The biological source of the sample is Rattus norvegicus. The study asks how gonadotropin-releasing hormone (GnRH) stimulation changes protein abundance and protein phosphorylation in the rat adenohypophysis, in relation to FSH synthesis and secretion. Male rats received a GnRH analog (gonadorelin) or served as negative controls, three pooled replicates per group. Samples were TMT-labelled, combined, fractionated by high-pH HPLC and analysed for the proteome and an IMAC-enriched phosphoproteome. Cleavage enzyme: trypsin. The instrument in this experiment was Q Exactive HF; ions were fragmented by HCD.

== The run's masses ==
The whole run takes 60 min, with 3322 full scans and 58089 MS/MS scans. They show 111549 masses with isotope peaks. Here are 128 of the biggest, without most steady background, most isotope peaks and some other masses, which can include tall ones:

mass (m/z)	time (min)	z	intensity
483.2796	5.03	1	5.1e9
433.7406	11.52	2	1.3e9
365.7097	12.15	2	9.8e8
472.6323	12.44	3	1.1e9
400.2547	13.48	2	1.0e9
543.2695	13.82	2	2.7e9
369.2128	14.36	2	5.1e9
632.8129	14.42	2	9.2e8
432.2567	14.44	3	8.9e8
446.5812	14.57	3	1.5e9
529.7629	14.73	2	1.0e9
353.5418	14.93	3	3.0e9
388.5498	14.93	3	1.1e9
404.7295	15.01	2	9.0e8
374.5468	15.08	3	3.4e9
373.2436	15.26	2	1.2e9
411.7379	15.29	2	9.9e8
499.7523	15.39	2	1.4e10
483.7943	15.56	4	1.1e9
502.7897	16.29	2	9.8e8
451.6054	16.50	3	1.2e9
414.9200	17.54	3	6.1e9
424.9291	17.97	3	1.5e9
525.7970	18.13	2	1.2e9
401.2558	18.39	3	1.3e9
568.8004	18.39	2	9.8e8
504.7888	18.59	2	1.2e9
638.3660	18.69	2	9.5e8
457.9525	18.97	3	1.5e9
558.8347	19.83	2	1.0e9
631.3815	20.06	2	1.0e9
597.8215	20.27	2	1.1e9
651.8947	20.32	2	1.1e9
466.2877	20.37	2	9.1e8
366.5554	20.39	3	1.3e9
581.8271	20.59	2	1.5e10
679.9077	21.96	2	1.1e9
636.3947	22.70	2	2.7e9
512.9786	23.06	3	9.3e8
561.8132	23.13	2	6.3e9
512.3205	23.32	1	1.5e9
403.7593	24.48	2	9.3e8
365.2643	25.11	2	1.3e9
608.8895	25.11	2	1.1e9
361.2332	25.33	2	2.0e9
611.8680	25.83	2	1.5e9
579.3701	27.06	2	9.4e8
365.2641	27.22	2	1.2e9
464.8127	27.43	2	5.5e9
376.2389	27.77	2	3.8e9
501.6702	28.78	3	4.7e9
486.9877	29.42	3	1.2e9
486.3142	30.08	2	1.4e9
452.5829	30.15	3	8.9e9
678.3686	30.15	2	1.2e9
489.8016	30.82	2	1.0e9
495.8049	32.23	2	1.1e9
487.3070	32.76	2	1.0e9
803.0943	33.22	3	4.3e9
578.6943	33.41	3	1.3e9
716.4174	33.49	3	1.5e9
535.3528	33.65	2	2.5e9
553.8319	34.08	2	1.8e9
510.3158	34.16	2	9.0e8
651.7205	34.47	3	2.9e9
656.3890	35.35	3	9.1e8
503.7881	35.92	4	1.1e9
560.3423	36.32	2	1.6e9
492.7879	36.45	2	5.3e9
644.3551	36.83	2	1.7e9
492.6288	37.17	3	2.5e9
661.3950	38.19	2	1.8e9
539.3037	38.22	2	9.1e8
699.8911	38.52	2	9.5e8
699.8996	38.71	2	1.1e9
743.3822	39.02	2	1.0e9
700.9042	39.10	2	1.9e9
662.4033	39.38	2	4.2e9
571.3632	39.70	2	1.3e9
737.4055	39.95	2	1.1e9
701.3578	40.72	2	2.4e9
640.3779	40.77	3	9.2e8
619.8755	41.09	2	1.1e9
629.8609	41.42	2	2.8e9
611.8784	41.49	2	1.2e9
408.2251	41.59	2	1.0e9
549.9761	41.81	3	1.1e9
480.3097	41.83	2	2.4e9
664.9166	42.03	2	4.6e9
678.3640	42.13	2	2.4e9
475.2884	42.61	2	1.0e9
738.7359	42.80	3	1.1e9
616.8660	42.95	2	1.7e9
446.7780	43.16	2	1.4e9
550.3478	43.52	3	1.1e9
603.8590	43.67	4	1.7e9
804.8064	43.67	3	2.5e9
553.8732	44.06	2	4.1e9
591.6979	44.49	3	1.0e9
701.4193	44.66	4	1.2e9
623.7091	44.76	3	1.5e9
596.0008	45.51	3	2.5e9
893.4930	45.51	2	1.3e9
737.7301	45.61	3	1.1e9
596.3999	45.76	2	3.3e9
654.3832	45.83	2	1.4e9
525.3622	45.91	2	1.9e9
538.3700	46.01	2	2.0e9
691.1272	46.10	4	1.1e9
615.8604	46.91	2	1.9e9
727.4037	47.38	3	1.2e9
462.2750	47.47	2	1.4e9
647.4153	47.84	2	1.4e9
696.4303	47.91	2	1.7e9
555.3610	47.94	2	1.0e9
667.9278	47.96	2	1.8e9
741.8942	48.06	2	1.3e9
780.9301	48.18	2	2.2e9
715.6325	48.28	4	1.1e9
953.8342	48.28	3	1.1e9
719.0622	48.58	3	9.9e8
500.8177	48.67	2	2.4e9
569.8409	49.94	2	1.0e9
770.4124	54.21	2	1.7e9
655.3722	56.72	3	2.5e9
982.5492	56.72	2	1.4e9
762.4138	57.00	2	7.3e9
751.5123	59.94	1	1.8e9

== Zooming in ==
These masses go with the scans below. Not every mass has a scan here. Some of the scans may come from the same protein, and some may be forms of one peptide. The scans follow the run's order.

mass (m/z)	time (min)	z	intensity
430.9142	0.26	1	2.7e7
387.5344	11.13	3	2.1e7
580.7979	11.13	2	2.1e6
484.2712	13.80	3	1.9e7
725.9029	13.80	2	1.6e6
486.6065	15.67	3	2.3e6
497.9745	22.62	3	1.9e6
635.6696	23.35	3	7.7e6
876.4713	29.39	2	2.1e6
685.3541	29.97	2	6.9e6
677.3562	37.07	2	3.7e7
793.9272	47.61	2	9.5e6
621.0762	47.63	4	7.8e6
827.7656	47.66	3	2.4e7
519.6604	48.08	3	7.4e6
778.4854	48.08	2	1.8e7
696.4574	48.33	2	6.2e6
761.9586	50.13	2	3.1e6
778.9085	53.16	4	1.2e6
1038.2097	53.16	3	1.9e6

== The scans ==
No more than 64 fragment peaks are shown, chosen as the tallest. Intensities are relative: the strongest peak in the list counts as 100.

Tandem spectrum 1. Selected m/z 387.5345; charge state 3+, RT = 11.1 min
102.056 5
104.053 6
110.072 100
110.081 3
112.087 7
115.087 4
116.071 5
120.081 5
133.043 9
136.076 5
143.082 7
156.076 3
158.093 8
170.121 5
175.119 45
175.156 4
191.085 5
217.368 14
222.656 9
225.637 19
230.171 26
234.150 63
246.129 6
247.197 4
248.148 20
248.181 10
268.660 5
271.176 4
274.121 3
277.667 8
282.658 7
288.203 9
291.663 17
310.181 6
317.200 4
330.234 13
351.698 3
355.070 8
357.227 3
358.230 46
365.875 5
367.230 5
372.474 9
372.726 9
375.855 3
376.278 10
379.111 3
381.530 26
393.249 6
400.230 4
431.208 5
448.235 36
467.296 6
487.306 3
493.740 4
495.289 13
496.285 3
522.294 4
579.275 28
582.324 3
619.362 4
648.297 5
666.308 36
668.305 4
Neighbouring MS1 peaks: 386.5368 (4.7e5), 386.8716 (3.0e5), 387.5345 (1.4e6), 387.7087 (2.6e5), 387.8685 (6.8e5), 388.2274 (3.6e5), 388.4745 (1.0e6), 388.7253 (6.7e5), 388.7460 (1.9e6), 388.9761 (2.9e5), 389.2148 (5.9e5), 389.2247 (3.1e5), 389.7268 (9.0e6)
Shortlist: {"(+229.16)-QHSMC(+57.02)IR": "near certain"}
From: Galactocerebrosidase (Galc, G3V6H1)
What each peak is: immonium H (110.072); b1 (358.230); y1 (175.119); y3 (448.235); y5 (666.308); y4 (579.275); cleaved tag (230.171); precursor-H2O^3 (381.530); b2^2 (248.148); b3^2 (291.663); a1 (330.234); b2 (495.289); y2 (288.203); immonium C(cam) (133.043); y1-NH3 (158.093); immonium R-NH3 (112.087); b3-H2O^2 (282.658); int C(+57.02)I-CO (246.129); immonium M (104.053); a2 (467.296); y5-H2O (648.297); y3-NH3 (431.208); y2-NH3 (271.176); b6^2 (493.740); int SMC(+57.02) (379.111); b3 (582.324); int C(+57.02)I (274.121)

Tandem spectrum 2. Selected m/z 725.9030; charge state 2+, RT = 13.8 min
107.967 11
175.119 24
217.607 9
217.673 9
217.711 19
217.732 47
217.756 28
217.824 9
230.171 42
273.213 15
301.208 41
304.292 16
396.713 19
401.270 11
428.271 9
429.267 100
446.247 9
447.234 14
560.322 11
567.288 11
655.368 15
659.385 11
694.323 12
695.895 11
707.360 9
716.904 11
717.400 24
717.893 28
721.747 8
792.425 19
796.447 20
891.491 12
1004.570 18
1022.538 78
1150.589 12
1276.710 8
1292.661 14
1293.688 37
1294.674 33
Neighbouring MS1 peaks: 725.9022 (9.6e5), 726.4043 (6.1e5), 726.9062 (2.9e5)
Shortlist: {"(+229.16)-AQPEHVISQGR": "near certain"}
From: 3-mercaptopyruvate sulfurtransferase (Mpst, P97532)
What each peak is: b2 (429.267); y9 (1022.538); cleaved tag (230.171); b1 (301.208); precursor-NH3^2 (717.400); y1 (175.119); y7 (796.447); b5^2 (396.713); b5 (792.425); b7 (1004.570); b4 (655.368); a1 (273.213); y4 (447.234); b6 (891.491); y10 (1150.589); y5 (560.322); y6 (659.385); a2 (401.270); y10-NH3^2 (567.288); precursor-H2O^2 (716.904); b6^2 (446.247)

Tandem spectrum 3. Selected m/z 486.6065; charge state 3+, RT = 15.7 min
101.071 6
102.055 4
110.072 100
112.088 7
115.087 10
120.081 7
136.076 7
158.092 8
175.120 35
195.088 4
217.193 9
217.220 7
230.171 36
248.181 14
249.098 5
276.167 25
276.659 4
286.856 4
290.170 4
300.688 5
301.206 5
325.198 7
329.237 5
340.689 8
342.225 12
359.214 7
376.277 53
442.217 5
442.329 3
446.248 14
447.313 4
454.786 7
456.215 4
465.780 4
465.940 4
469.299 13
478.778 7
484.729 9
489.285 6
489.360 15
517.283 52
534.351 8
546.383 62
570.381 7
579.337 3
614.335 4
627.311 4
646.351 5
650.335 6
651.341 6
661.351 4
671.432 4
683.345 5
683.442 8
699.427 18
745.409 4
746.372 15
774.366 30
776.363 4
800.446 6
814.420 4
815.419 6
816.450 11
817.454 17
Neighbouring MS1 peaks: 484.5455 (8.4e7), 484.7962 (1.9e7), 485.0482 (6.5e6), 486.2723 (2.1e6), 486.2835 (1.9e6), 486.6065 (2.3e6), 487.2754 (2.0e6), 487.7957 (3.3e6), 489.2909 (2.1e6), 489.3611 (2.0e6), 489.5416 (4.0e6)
Shortlist: {"(+229.16)-ESAPC(+57.02)HGIK(+229.16) selected as M+1": "near certain"}
From: Nucleolar protein 8 (Nol8, A0A1W2Q629)
What each peak is: immonium H (110.072); y3 (546.383); y1 (376.277); b3 (517.283); cleaved tag (230.171); b5 (774.366); y2 (489.360); a5 (746.372); b2 (446.248); y4^2 (342.225); b7^2 (484.729); y4 (683.442); b1 (359.214); a3 (489.285); int HG (195.088); immonium E (102.055); b6^2 (456.215); b4 (614.335)

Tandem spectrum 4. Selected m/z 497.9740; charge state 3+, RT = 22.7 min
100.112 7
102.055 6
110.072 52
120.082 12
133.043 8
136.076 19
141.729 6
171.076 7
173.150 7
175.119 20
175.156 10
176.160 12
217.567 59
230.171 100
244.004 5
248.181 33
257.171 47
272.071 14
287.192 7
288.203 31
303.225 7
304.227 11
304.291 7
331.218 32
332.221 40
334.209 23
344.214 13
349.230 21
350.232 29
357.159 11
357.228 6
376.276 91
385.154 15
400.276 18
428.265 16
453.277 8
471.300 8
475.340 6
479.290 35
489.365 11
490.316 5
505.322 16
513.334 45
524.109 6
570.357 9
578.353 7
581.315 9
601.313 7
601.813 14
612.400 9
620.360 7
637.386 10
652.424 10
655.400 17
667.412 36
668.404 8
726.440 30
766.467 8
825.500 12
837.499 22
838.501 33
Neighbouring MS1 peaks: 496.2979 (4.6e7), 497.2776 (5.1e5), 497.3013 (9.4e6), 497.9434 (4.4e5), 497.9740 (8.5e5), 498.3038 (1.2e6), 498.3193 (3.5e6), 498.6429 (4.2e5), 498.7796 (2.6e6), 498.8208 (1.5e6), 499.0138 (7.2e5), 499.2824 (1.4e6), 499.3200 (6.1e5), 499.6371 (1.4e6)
Shortlist: {"(+229.16)-AVPGTAVPGHK(+229.16)": "near certain"}
From: Nucleolar protein 8 (Nol8, A0A1W2Q629)
What each peak is: cleaved tag (230.171); y1 (376.276); immonium H (110.072); y2^2 (257.171); y2 (513.334); y4 (667.412); b6 (726.440); y4^2 (334.209); b2 (400.276); b5 (655.400); b7 (825.500); b5-H2O (637.386); y3 (570.357); y5 (766.467)

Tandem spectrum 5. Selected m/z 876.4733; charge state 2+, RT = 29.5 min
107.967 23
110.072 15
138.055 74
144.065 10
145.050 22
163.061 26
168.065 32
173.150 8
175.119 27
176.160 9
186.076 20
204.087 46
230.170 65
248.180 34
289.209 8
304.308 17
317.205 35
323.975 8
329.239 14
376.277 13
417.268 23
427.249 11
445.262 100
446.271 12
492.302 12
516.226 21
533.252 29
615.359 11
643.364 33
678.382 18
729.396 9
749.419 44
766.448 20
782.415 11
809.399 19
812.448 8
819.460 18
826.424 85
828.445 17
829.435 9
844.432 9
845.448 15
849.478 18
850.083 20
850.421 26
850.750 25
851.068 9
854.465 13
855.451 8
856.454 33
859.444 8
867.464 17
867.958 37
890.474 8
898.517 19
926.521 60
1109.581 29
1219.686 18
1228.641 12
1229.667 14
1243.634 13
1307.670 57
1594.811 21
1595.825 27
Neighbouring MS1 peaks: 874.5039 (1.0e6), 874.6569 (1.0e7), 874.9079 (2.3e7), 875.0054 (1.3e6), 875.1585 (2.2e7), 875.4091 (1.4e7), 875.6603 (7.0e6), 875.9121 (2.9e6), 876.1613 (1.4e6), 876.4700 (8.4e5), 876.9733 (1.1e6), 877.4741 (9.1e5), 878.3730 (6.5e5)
Shortlist: {"(+229.16)-SQPTPSVPPVPC(+57.02)TR": "likely"}
From: Polynucleotide 5'-hydroxyl-kinase NOL9 (Nol9, A0A8I5YBW7), if the peptide is right
What each peak is: b2 (445.262); y7 (826.424); cleaved tag (230.170); b7 (926.521); y12 (1307.670); precursor-NH3^2 (867.958); b1 (317.205); b4 (643.364); y4 (533.252); y10 (1109.581); y1 (175.119); a2 (417.268); y4-NH3 (516.226); y7-NH3 (809.399); a7 (898.517); b10 (1219.686); precursor-H2O^2 (867.464); b2-H2O (427.249); a1 (289.209)

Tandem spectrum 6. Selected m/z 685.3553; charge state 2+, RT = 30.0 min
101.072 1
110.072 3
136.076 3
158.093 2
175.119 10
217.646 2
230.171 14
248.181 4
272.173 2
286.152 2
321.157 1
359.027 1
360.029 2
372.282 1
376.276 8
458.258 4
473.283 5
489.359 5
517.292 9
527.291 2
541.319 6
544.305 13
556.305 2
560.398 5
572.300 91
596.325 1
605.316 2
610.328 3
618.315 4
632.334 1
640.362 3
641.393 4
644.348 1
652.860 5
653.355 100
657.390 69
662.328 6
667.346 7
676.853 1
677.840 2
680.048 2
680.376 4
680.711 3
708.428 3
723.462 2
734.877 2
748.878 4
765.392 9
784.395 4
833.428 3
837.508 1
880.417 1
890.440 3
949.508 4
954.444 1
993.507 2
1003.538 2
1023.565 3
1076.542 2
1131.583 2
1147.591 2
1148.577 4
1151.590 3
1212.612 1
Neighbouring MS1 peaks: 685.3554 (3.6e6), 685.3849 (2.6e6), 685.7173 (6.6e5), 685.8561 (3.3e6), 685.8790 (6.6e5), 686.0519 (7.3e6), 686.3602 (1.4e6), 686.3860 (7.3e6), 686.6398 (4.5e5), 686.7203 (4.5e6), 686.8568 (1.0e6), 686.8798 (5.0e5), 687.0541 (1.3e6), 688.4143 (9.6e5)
Shortlist: {"(+229.16)-M(+15.99)LDYEGLQR": "very likely"}
From: Galactocerebrosidase (Galc, G3V6H1)
What each peak is: precursor-CH4SO^2 (653.355); cleaved tag (230.171); y1 (175.119); y6 (765.392); b3-CH4SO (541.319); y4 (473.283); immonium Y (136.076); b5-CH4SO (833.428); b3 (605.316); y2-NH3 (286.152); b7-CH4SO (1003.538); y8 (993.507); b8-CH4SO (1131.583); y1-NH3 (158.093); b6 (954.444); y7 (880.417); immonium Q (101.072)
Another precursor seems to contribute: (+229.16)-MK(+229.16)AEDGENYAIK(+229.16), charge 3, m/z 686.05; its peaks: y1 (376.276); y2 (489.359); y3 (560.398); y4 (723.462); y5 (837.508); y7 (1023.565)

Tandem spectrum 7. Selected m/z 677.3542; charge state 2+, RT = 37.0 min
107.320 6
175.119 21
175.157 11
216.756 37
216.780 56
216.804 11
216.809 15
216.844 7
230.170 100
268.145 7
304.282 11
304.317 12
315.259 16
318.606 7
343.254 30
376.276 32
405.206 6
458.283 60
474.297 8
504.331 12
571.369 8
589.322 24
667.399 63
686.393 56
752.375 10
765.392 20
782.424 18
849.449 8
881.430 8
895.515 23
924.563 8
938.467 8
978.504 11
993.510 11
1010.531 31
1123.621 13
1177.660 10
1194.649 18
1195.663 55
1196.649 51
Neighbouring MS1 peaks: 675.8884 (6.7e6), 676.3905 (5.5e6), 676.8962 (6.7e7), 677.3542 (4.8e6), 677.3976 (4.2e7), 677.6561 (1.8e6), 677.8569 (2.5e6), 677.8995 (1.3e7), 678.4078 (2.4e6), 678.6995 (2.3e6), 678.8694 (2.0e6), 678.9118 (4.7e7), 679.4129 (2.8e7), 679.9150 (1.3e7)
Relative to scan 6, the neutral mass is about 16.00 Da lighter. Recurring here: that scan's y1, y6 and y8. Shifted by that mass: that scan's b3 to 589.322.
Shortlist: {"(+229.16)-MLDYEGLQR": "very likely"}
From: Galactocerebrosidase (Galc, G3V6H1)
What each peak is: cleaved tag (230.170); b3 (589.322); y1 (175.119); y6 (765.392); y8 (993.510); b5 (881.430); b2 (474.297)
Another precursor seems to contribute: (+229.16)-IDIDYQK(+229.16), charge 2, m/z 676.90; its peaks: y1 (376.276); b2 (458.283); b3 (571.369); y3 (667.399); b4 (686.393); y4 (782.424); y5 (895.515)

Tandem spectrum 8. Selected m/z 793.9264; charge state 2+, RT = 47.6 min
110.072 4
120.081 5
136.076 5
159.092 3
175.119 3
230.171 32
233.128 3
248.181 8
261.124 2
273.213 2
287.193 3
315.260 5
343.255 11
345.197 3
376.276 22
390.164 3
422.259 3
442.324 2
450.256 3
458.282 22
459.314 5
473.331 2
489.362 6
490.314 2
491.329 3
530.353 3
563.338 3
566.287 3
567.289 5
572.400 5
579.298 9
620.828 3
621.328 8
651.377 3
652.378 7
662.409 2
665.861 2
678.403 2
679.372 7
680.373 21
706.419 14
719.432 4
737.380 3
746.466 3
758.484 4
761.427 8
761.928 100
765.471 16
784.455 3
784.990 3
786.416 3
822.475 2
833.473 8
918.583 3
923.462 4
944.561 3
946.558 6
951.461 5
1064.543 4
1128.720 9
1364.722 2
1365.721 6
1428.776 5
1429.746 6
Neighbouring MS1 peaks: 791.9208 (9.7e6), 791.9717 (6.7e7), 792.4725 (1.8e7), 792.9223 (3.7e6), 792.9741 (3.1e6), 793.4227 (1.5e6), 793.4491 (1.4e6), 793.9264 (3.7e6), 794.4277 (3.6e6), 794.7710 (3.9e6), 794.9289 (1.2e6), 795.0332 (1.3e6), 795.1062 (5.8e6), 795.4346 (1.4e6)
Shortlist: {"(+229.16)-GYEWWLM(+15.99)K(+229.16)": "very likely"}
From: Galactocerebrosidase (Galc, G3V6H1)
What each peak is: precursor-CH4SO^2 (761.928); cleaved tag (230.171); y1 (376.276); b3 (579.298); y2-CH4SO (459.314); immonium Y (136.076); b5 (951.461); y3-CH4SO (572.400); a5 (923.462); b6 (1064.543); y5-CH4SO (944.561); immonium W (159.092); a2 (422.259); b2 (450.256); b1 (287.193); y4 (822.475)

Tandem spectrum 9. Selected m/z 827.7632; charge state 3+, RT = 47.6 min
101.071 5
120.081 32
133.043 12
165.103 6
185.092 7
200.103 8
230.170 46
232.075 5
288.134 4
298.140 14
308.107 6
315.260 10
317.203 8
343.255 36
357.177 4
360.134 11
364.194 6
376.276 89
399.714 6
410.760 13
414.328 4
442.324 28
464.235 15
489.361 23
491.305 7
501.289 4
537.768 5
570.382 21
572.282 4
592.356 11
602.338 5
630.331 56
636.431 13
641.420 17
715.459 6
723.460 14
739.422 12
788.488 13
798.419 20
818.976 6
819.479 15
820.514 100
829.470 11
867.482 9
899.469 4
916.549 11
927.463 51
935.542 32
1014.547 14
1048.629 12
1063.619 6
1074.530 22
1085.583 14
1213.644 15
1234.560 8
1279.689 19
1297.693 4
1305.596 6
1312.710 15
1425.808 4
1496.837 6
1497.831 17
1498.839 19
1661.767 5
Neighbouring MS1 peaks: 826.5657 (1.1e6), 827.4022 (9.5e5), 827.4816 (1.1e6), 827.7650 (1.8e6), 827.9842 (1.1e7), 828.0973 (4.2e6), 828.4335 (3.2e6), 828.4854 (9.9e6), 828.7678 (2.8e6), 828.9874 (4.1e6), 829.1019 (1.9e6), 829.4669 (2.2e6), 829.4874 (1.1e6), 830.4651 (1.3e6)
Shortlist: {"(+229.16)-SPSEPAEFC(+57.02)AQLDPSFIK(+229.16)": "near certain"}
From: 3-mercaptopyruvate sulfurtransferase (Mpst, P97532)
What each peak is: y5 (820.514); y1 (376.276); b4 (630.331); b7 (927.463); cleaved tag (230.170); immonium F (120.081); y6 (935.542); y2 (489.361); b8 (1074.530); b6 (798.419); int EPA (298.140); y4 (723.460); y5^2 (410.760); y3 (636.431); immonium C(cam) (133.043); y7 (1048.629); int C(+57.02)AQ (360.134); b1 (317.203); b9 (1234.560); int AQ (200.103); int PS (185.092); b10 (1305.596); int FC(+57.02) (308.107); immonium Q (101.071); int C(+57.02)A (232.075); a4 (602.338); b13 (1661.767); int QLD (357.177); a7 (899.469); b3 (501.289)

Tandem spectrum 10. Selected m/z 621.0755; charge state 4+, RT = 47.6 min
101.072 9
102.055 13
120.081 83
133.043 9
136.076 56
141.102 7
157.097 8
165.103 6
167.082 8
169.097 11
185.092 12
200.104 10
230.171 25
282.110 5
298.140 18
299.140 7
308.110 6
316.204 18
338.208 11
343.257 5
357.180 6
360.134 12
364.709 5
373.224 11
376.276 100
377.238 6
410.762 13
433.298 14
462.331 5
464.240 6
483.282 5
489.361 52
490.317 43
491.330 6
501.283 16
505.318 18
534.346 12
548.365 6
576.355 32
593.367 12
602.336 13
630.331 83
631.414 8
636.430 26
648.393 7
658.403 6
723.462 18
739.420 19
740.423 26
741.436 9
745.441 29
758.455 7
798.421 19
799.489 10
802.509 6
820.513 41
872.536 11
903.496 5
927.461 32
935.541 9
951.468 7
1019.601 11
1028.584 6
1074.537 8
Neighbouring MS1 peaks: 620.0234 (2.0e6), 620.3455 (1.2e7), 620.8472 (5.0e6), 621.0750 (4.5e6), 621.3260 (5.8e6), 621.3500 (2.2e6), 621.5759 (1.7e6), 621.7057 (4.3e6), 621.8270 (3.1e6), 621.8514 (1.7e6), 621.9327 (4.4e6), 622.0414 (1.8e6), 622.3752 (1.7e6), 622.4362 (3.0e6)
Same neutral mass as scan 9, in a different charge state and at about the same time. Shared peaks include scan 9's b8, y1, y2, y3, y4, y5, y5^2 and y6.
Shortlist: {"(+229.16)-SPSEPAEFC(+57.02)AQLDPSFIK(+229.16)": "near certain"}
From: 3-mercaptopyruvate sulfurtransferase (Mpst, P97532)
What each peak is: y1 (376.276); immonium F (120.081); b4 (630.331); y2 (489.361); y5 (820.513); b7 (927.461); y3 (636.430); cleaved tag (230.171); b6 (798.421); y4 (723.462); int EPA (298.140); b3 (501.283); y5^2 (410.762); immonium E (102.055); a4 (602.336); int C(+57.02)AQ (360.134); int PS (185.092); int PA (169.097); int AQ (200.104); y6 (935.541); immonium C(cam) (133.043); immonium Q (101.072); b8 (1074.537); int PS-CO (157.097); int PS-H2O (167.082); int PA-CO (141.102); y5-H2O (802.509); int QLD (357.180); b3-H2O (483.282)
Another precursor seems to contribute: (+229.16)-LTVDTIFVPNTGK(+229.16), charge 3, m/z 621.70; its peaks: y2 (433.298); y3 (534.346); y4 (648.393); b4 (658.403); y5 (745.441); b6 (872.536); b7 (1019.601)

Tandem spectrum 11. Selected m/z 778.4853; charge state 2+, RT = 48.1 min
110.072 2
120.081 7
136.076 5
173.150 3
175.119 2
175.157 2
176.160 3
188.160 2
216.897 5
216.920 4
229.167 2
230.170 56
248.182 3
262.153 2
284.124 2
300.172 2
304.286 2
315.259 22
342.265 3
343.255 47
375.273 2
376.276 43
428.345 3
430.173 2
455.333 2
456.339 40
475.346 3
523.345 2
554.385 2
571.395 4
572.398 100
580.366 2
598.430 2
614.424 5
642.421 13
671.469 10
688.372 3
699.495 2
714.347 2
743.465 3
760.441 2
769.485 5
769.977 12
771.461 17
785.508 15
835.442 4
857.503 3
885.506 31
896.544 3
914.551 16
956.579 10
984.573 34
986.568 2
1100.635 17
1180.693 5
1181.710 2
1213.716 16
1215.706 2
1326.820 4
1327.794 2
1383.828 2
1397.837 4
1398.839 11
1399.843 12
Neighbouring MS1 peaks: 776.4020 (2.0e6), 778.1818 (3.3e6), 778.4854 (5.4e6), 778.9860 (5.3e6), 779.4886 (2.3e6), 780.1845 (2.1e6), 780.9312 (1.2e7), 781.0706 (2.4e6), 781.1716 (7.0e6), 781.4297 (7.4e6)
Shortlist: {"(+229.16)-ILWENVPVK(+229.16)": "near certain"}
From: Galactocerebrosidase (Galc, G3V6H1)
What each peak is: y3 (572.398); cleaved tag (230.170); b1 (343.255); y1 (376.276); b2 (456.339); b6 (984.573); b5 (885.506); a1 (315.259); b4 (771.461); y7 (1100.635); y8 (1213.716); y6 (914.551); y5 (785.508); b3 (642.421); precursor-NH3^2 (769.977); y4 (671.469); a6 (956.579); b8 (1180.693); precursor-H2O^2 (769.485); a3 (614.424); a5 (857.503); a4 (743.465); a2 (428.345); y2 (475.346); y6-H2O (896.544); y3-H2O (554.385); int LW (300.172); int WEN (430.173)

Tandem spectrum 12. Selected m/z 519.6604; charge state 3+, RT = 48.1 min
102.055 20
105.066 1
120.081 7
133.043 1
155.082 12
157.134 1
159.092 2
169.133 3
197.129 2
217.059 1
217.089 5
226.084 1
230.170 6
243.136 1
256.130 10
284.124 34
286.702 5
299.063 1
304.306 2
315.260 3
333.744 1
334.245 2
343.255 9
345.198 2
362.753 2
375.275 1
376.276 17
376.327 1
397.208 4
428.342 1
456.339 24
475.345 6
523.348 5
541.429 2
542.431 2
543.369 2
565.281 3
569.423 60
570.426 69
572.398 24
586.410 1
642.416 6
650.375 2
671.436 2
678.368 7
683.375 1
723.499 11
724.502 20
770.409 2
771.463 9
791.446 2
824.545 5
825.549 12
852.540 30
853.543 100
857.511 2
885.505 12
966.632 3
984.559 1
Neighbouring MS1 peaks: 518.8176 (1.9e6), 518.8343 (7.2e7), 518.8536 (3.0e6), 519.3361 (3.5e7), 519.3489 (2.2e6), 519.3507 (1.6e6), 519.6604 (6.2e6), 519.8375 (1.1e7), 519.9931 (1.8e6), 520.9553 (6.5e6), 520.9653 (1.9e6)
Shortlist: {"(+229.16)-ILWENVPVK(+229.16) selected as M+1": "near certain"}
From: Galactocerebrosidase (Galc, G3V6H1)
What each peak is: b2 (456.339); y3 (572.398); immonium E (102.055); y1 (376.276); b5 (885.505); b1 (343.255); b4 (771.463); y2 (475.345); cleaved tag (230.170); b3 (642.416); y3^2 (286.702); a1 (315.260); immonium W (159.092); a5 (857.511); a2 (428.342)

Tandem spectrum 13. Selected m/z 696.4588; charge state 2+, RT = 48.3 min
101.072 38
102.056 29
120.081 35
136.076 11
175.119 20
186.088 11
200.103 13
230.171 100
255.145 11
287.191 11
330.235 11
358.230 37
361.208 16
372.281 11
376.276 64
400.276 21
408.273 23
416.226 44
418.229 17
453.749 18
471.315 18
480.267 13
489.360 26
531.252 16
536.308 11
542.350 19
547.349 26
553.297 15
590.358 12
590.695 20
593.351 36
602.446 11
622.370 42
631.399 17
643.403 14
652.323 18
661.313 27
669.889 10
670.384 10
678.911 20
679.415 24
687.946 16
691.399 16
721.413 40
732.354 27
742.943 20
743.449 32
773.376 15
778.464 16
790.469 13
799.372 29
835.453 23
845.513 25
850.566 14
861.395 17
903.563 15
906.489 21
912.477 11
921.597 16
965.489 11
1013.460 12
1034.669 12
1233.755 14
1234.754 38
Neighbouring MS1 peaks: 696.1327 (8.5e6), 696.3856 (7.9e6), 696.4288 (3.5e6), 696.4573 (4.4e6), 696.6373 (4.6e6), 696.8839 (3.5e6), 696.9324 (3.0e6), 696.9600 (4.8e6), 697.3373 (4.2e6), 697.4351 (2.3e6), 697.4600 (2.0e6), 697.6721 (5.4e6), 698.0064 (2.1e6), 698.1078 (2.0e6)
Shortlist: {"(+229.16)-QLATFILK(+229.16)": "near certain"}
From: Galactocerebrosidase (Galc, G3V6H1)
What each peak is: cleaved tag (230.171); y1 (376.276); immonium Q (101.072); b1 (358.230); immonium F (120.081); y2 (489.360); b3 (542.350); b2 (471.315); precursor-NH3^2 (687.946); y6 (921.597); b6 (903.563); y5 (850.566); b4 (643.403); b5 (790.469); y7 (1034.669); y3 (602.446); a1 (330.235)
Another precursor seems to contribute: (+229.16)-MEGNAEESTLFC(+57.02)FAVR, charge 3, m/z 697.34; its peaks: y1 (175.119); y5 (652.323); b5 (732.354); b6 (861.395); y7 (912.477)

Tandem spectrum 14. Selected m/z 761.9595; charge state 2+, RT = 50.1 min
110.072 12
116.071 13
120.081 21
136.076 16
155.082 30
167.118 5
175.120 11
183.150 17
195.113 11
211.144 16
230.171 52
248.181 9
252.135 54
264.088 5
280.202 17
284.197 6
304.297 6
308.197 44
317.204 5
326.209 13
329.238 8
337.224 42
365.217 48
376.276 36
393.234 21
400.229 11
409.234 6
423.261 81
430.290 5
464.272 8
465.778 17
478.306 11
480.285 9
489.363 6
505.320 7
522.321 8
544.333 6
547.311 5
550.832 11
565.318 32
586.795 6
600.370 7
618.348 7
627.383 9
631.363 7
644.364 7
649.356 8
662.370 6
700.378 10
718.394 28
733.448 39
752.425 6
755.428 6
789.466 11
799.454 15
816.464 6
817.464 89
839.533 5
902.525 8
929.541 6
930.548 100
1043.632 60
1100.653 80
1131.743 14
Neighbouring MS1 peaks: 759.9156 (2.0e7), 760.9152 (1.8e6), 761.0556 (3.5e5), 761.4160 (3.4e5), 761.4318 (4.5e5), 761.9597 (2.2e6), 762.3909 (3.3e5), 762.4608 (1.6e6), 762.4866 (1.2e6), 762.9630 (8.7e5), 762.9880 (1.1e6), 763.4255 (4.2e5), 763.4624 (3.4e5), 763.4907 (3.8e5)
Shortlist: {"(+229.16)-VTNSSVIIGPPLP": "near certain"}
From: F-box protein 44 (Fbxo44, D4A6R1)
What each peak is: b7 (930.548); b6 (817.464); y4 (423.261); b9 (1100.653); b8 (1043.632); int GPP (252.135); cleaved tag (230.171); int IGPP (365.217); y3-H2O (308.197); int GP (155.082); b5 (718.394); y2-H2O (211.144); b6-H2O (799.454); y3 (326.209); y1 (116.071); int PP (195.113); a6 (789.466); b5-H2O (700.378); y5 (480.285); b1 (329.238); b4 (631.363); int IIG (284.197); b3 (544.333); b2 (430.290); int PP-CO (167.118)

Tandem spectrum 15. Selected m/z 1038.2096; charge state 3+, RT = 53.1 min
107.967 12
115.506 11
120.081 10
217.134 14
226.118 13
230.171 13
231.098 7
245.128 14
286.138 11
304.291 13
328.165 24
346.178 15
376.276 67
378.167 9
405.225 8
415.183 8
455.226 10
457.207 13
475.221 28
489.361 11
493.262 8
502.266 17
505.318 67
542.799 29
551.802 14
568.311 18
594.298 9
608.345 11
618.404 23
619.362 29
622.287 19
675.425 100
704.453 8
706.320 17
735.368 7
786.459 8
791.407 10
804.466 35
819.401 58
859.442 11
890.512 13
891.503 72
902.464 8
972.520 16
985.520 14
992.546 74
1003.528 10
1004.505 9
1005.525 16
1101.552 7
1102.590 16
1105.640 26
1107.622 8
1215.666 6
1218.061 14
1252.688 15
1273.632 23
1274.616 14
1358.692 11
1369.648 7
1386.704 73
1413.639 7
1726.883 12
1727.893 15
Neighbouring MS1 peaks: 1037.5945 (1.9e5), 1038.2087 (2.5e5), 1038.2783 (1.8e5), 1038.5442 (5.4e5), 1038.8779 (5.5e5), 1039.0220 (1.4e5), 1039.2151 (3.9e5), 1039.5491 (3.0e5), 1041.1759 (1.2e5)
Shortlist: {"DGIEPGHIPGSVNIPFTEFLTSEGLEK(+229.16)": "near certain"}
From: 3-mercaptopyruvate sulfurtransferase (Mpst, P97532)
What each peak is: y4 (675.425); y7 (992.546); b14 (1386.704); y6 (891.503); y1 (376.276); y2 (505.318); b8 (819.401); y5 (804.466); int PFTE (475.221); y8 (1105.640); int PFT-H2O (328.165); y3 (618.404); b13 (1273.632); int PFTEF (622.287); int PGSVNI (568.311); b7 (706.320); int PFT (346.178); y9 (1252.688); int PF-CO (217.134); int PF (245.128); cleaved tag (230.171); b3 (286.138); int PGSVN (455.226); immonium F (120.081); a8 (791.407); int FTE (378.167); b19^2 (1004.505); int PGHI (405.225); b4 (415.183); y5-H2O (786.459); int PFTEFL (735.368); int TE (231.098)

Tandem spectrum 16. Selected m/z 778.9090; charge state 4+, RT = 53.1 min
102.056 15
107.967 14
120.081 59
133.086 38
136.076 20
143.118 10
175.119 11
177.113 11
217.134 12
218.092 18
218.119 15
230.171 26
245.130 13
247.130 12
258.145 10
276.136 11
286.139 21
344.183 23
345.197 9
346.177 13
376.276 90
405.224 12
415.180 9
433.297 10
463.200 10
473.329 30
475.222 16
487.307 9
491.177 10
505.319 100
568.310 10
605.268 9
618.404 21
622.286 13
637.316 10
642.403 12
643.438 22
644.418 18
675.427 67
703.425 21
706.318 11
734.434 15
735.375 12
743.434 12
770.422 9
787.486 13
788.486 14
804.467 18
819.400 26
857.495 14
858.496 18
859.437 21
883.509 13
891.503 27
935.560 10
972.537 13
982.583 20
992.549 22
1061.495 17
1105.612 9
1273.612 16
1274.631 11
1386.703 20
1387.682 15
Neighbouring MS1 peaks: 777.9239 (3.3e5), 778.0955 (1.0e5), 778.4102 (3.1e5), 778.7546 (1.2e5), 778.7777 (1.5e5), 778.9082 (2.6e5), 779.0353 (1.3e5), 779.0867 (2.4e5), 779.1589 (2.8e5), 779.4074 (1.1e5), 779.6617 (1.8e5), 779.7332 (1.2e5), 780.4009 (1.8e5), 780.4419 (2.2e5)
The same neutral mass as scan 15, in a different charge state and at about the same time. Shared peaks include that scan's b14, y1, y2, y3, y4, y5, y6 and y7.
Shortlist: {"DGIEPGHIPGSVNIPFTEFLTSEGLEK(+229.16)": "near certain"}
From: 3-mercaptopyruvate sulfurtransferase (Mpst, P97532)
What each peak is: y2 (505.319); y1 (376.276); y4 (675.427); immonium F (120.081); y6 (891.503); b8 (819.400); cleaved tag (230.171); y7 (992.549); b3 (286.139); y3 (618.404); b14 (1386.703); y5 (804.467); int PFTE (475.222); b13 (1273.612); immonium E (102.056); int PF (245.130); int PFTEF (622.286); int PFT (346.177); int PF-CO (217.134); int PFTEFL (735.375); int PGHI (405.224); b7 (706.318); a3 (258.145); int PGSVNI (568.310); b13^2 (637.316); b4 (415.180); y2-H2O (487.307)

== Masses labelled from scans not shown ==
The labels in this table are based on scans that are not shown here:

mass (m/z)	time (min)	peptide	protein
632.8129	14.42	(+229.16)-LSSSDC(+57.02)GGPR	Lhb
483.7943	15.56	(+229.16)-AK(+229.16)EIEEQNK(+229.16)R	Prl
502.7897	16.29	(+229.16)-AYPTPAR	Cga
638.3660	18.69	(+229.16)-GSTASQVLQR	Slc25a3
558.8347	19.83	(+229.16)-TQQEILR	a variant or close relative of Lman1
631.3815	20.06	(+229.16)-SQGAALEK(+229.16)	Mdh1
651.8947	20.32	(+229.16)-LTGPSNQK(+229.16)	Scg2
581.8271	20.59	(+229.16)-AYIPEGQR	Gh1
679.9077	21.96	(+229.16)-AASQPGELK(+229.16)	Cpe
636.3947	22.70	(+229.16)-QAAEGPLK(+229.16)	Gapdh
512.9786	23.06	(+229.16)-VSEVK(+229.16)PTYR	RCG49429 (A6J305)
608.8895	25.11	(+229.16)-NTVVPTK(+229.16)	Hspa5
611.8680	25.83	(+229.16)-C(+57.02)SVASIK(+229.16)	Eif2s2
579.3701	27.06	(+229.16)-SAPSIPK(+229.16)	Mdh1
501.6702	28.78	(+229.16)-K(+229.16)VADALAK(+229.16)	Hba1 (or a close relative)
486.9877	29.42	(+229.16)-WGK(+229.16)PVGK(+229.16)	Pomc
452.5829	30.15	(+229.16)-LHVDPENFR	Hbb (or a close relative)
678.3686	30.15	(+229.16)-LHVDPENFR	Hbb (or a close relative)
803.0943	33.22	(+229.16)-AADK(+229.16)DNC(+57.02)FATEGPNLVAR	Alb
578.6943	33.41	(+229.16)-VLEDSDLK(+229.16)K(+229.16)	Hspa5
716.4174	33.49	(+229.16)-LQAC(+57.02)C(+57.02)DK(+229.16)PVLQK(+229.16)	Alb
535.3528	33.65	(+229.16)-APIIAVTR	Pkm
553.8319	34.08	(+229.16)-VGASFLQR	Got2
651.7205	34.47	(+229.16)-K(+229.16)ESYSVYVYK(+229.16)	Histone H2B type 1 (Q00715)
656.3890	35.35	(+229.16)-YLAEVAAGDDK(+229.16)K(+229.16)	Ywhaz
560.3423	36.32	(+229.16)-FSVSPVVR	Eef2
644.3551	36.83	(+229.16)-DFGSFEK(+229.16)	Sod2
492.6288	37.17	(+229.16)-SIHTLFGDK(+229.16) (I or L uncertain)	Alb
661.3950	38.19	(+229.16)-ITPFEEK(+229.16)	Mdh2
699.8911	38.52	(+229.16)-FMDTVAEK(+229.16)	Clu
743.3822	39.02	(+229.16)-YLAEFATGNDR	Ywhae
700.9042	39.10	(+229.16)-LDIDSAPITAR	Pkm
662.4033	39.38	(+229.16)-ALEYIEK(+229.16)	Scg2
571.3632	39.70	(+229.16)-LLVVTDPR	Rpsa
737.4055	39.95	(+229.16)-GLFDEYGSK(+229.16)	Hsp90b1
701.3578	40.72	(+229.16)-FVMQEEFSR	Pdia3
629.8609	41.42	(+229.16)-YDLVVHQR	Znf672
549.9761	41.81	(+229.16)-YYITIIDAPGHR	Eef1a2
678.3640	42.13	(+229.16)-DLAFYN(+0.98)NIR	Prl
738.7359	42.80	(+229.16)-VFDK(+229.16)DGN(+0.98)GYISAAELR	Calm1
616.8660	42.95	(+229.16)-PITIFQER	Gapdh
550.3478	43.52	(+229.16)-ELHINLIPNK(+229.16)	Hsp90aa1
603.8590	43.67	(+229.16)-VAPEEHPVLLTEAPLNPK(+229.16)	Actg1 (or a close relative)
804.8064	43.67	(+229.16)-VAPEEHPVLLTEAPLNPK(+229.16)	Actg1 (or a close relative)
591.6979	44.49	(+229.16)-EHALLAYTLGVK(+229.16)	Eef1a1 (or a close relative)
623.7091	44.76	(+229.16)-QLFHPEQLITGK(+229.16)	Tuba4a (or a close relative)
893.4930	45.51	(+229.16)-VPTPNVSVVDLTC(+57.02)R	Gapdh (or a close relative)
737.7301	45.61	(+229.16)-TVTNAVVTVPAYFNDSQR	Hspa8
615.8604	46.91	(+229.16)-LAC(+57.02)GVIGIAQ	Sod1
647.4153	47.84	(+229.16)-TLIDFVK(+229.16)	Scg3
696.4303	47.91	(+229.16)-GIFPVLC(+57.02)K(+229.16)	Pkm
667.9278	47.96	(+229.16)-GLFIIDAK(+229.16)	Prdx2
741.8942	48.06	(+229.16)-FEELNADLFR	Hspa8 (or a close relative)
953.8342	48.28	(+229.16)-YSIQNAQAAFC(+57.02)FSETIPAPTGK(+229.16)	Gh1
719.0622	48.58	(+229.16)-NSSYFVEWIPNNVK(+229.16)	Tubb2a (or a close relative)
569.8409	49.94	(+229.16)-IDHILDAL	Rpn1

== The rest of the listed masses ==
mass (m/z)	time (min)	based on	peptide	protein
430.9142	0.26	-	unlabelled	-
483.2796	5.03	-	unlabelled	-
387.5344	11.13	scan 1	(+229.16)-QHSMC(+57.02)IR	Galc
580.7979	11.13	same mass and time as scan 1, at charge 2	(+229.16)-QHSMC(+57.02)IR	Galc
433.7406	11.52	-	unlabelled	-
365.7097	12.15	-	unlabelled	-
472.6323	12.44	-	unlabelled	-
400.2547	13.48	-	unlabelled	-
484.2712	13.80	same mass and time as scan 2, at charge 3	(+229.16)-AQPEHVISQGR	Mpst
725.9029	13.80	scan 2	(+229.16)-AQPEHVISQGR	Mpst
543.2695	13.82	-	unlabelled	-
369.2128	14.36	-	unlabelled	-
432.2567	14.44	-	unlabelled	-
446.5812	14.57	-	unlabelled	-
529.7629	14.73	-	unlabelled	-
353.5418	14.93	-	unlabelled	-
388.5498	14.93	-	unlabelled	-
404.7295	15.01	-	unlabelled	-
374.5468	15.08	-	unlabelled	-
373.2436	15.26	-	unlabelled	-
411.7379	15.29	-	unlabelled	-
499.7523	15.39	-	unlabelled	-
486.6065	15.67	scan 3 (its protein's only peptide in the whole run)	(+229.16)-ESAPC(+57.02)HGIK(+229.16) selected as M+1	Nol8 (rests on one peptide)
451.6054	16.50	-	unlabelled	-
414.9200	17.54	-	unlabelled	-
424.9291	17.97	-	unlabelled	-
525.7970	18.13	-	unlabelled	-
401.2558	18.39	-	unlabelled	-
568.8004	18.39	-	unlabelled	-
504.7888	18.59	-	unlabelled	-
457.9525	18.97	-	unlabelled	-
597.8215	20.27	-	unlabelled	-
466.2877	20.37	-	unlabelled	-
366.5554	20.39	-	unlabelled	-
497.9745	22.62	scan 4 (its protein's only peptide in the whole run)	(+229.16)-AVPGTAVPGHK(+229.16)	Nol8 (rests on one peptide)
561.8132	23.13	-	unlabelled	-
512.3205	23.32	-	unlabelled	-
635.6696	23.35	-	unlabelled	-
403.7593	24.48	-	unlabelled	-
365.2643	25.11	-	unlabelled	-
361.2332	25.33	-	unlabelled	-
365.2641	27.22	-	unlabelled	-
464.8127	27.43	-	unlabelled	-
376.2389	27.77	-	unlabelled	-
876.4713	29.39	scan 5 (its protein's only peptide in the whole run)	(+229.16)-SQPTPSVPPVPC(+57.02)TR (uncertain)	Nol9, if the peptide is right (rests on one peptide)
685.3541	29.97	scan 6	(+229.16)-M(+15.99)LDYEGLQR	Galc
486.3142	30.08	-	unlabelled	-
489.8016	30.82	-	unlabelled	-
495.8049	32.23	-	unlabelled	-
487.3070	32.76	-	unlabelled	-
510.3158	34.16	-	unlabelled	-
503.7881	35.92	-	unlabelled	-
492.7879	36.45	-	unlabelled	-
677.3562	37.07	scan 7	(+229.16)-MLDYEGLQR	Galc
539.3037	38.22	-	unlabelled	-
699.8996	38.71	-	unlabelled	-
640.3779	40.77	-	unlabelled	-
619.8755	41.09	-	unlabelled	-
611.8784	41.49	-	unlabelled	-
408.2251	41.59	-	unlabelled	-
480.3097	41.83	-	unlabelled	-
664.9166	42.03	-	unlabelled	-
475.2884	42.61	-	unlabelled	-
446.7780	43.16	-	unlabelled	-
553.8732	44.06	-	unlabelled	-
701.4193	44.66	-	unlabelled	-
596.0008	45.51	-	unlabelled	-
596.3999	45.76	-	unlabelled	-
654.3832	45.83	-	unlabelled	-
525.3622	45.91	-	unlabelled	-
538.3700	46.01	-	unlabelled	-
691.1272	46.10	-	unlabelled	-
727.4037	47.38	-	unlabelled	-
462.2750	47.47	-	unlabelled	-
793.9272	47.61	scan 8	(+229.16)-GYEWWLM(+15.99)K(+229.16)	Galc
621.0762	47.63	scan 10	(+229.16)-SPSEPAEFC(+57.02)AQLDPSFIK(+229.16)	Mpst
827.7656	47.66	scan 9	(+229.16)-SPSEPAEFC(+57.02)AQLDPSFIK(+229.16)	Mpst
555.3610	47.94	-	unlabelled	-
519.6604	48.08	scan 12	(+229.16)-ILWENVPVK(+229.16) selected as M+1	Galc
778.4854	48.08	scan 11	(+229.16)-ILWENVPVK(+229.16)	Galc
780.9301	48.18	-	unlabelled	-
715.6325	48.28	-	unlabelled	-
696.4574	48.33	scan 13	(+229.16)-QLATFILK(+229.16)	Galc
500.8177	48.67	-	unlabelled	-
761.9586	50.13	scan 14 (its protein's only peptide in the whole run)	(+229.16)-VTNSSVIIGPPLP	Fbxo44 (rests on one peptide)
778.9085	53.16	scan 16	DGIEPGHIPGSVNIPFTEFLTSEGLEK(+229.16)	Mpst
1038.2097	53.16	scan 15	DGIEPGHIPGSVNIPFTEFLTSEGLEK(+229.16)	Mpst
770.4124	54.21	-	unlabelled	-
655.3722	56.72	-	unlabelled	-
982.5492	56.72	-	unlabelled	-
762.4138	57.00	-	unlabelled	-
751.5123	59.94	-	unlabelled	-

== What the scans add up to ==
- Scans 1, 6, 7, 8, 11, 12 and 13: 5 peptides of Galactocerebrosidase (Galc, G3V6H1). These scans cover residues 128-135, 212-220, 390-396, 407-414 and 658-666 of its 694 residues.
- Scans 2, 9, 10, 15 and 16: 3 peptides of 3-mercaptopyruvate sulfurtransferase (Mpst, P97532). These scans cover residues 147-164, 198-224 and 283-293 of its 297 residues.
- Scans 3 and 4: 2 peptides of Nucleolar protein 8 (Nol8, A0A1W2Q629). These scans cover residues 153-163 and 446-454 of its 1159 residues.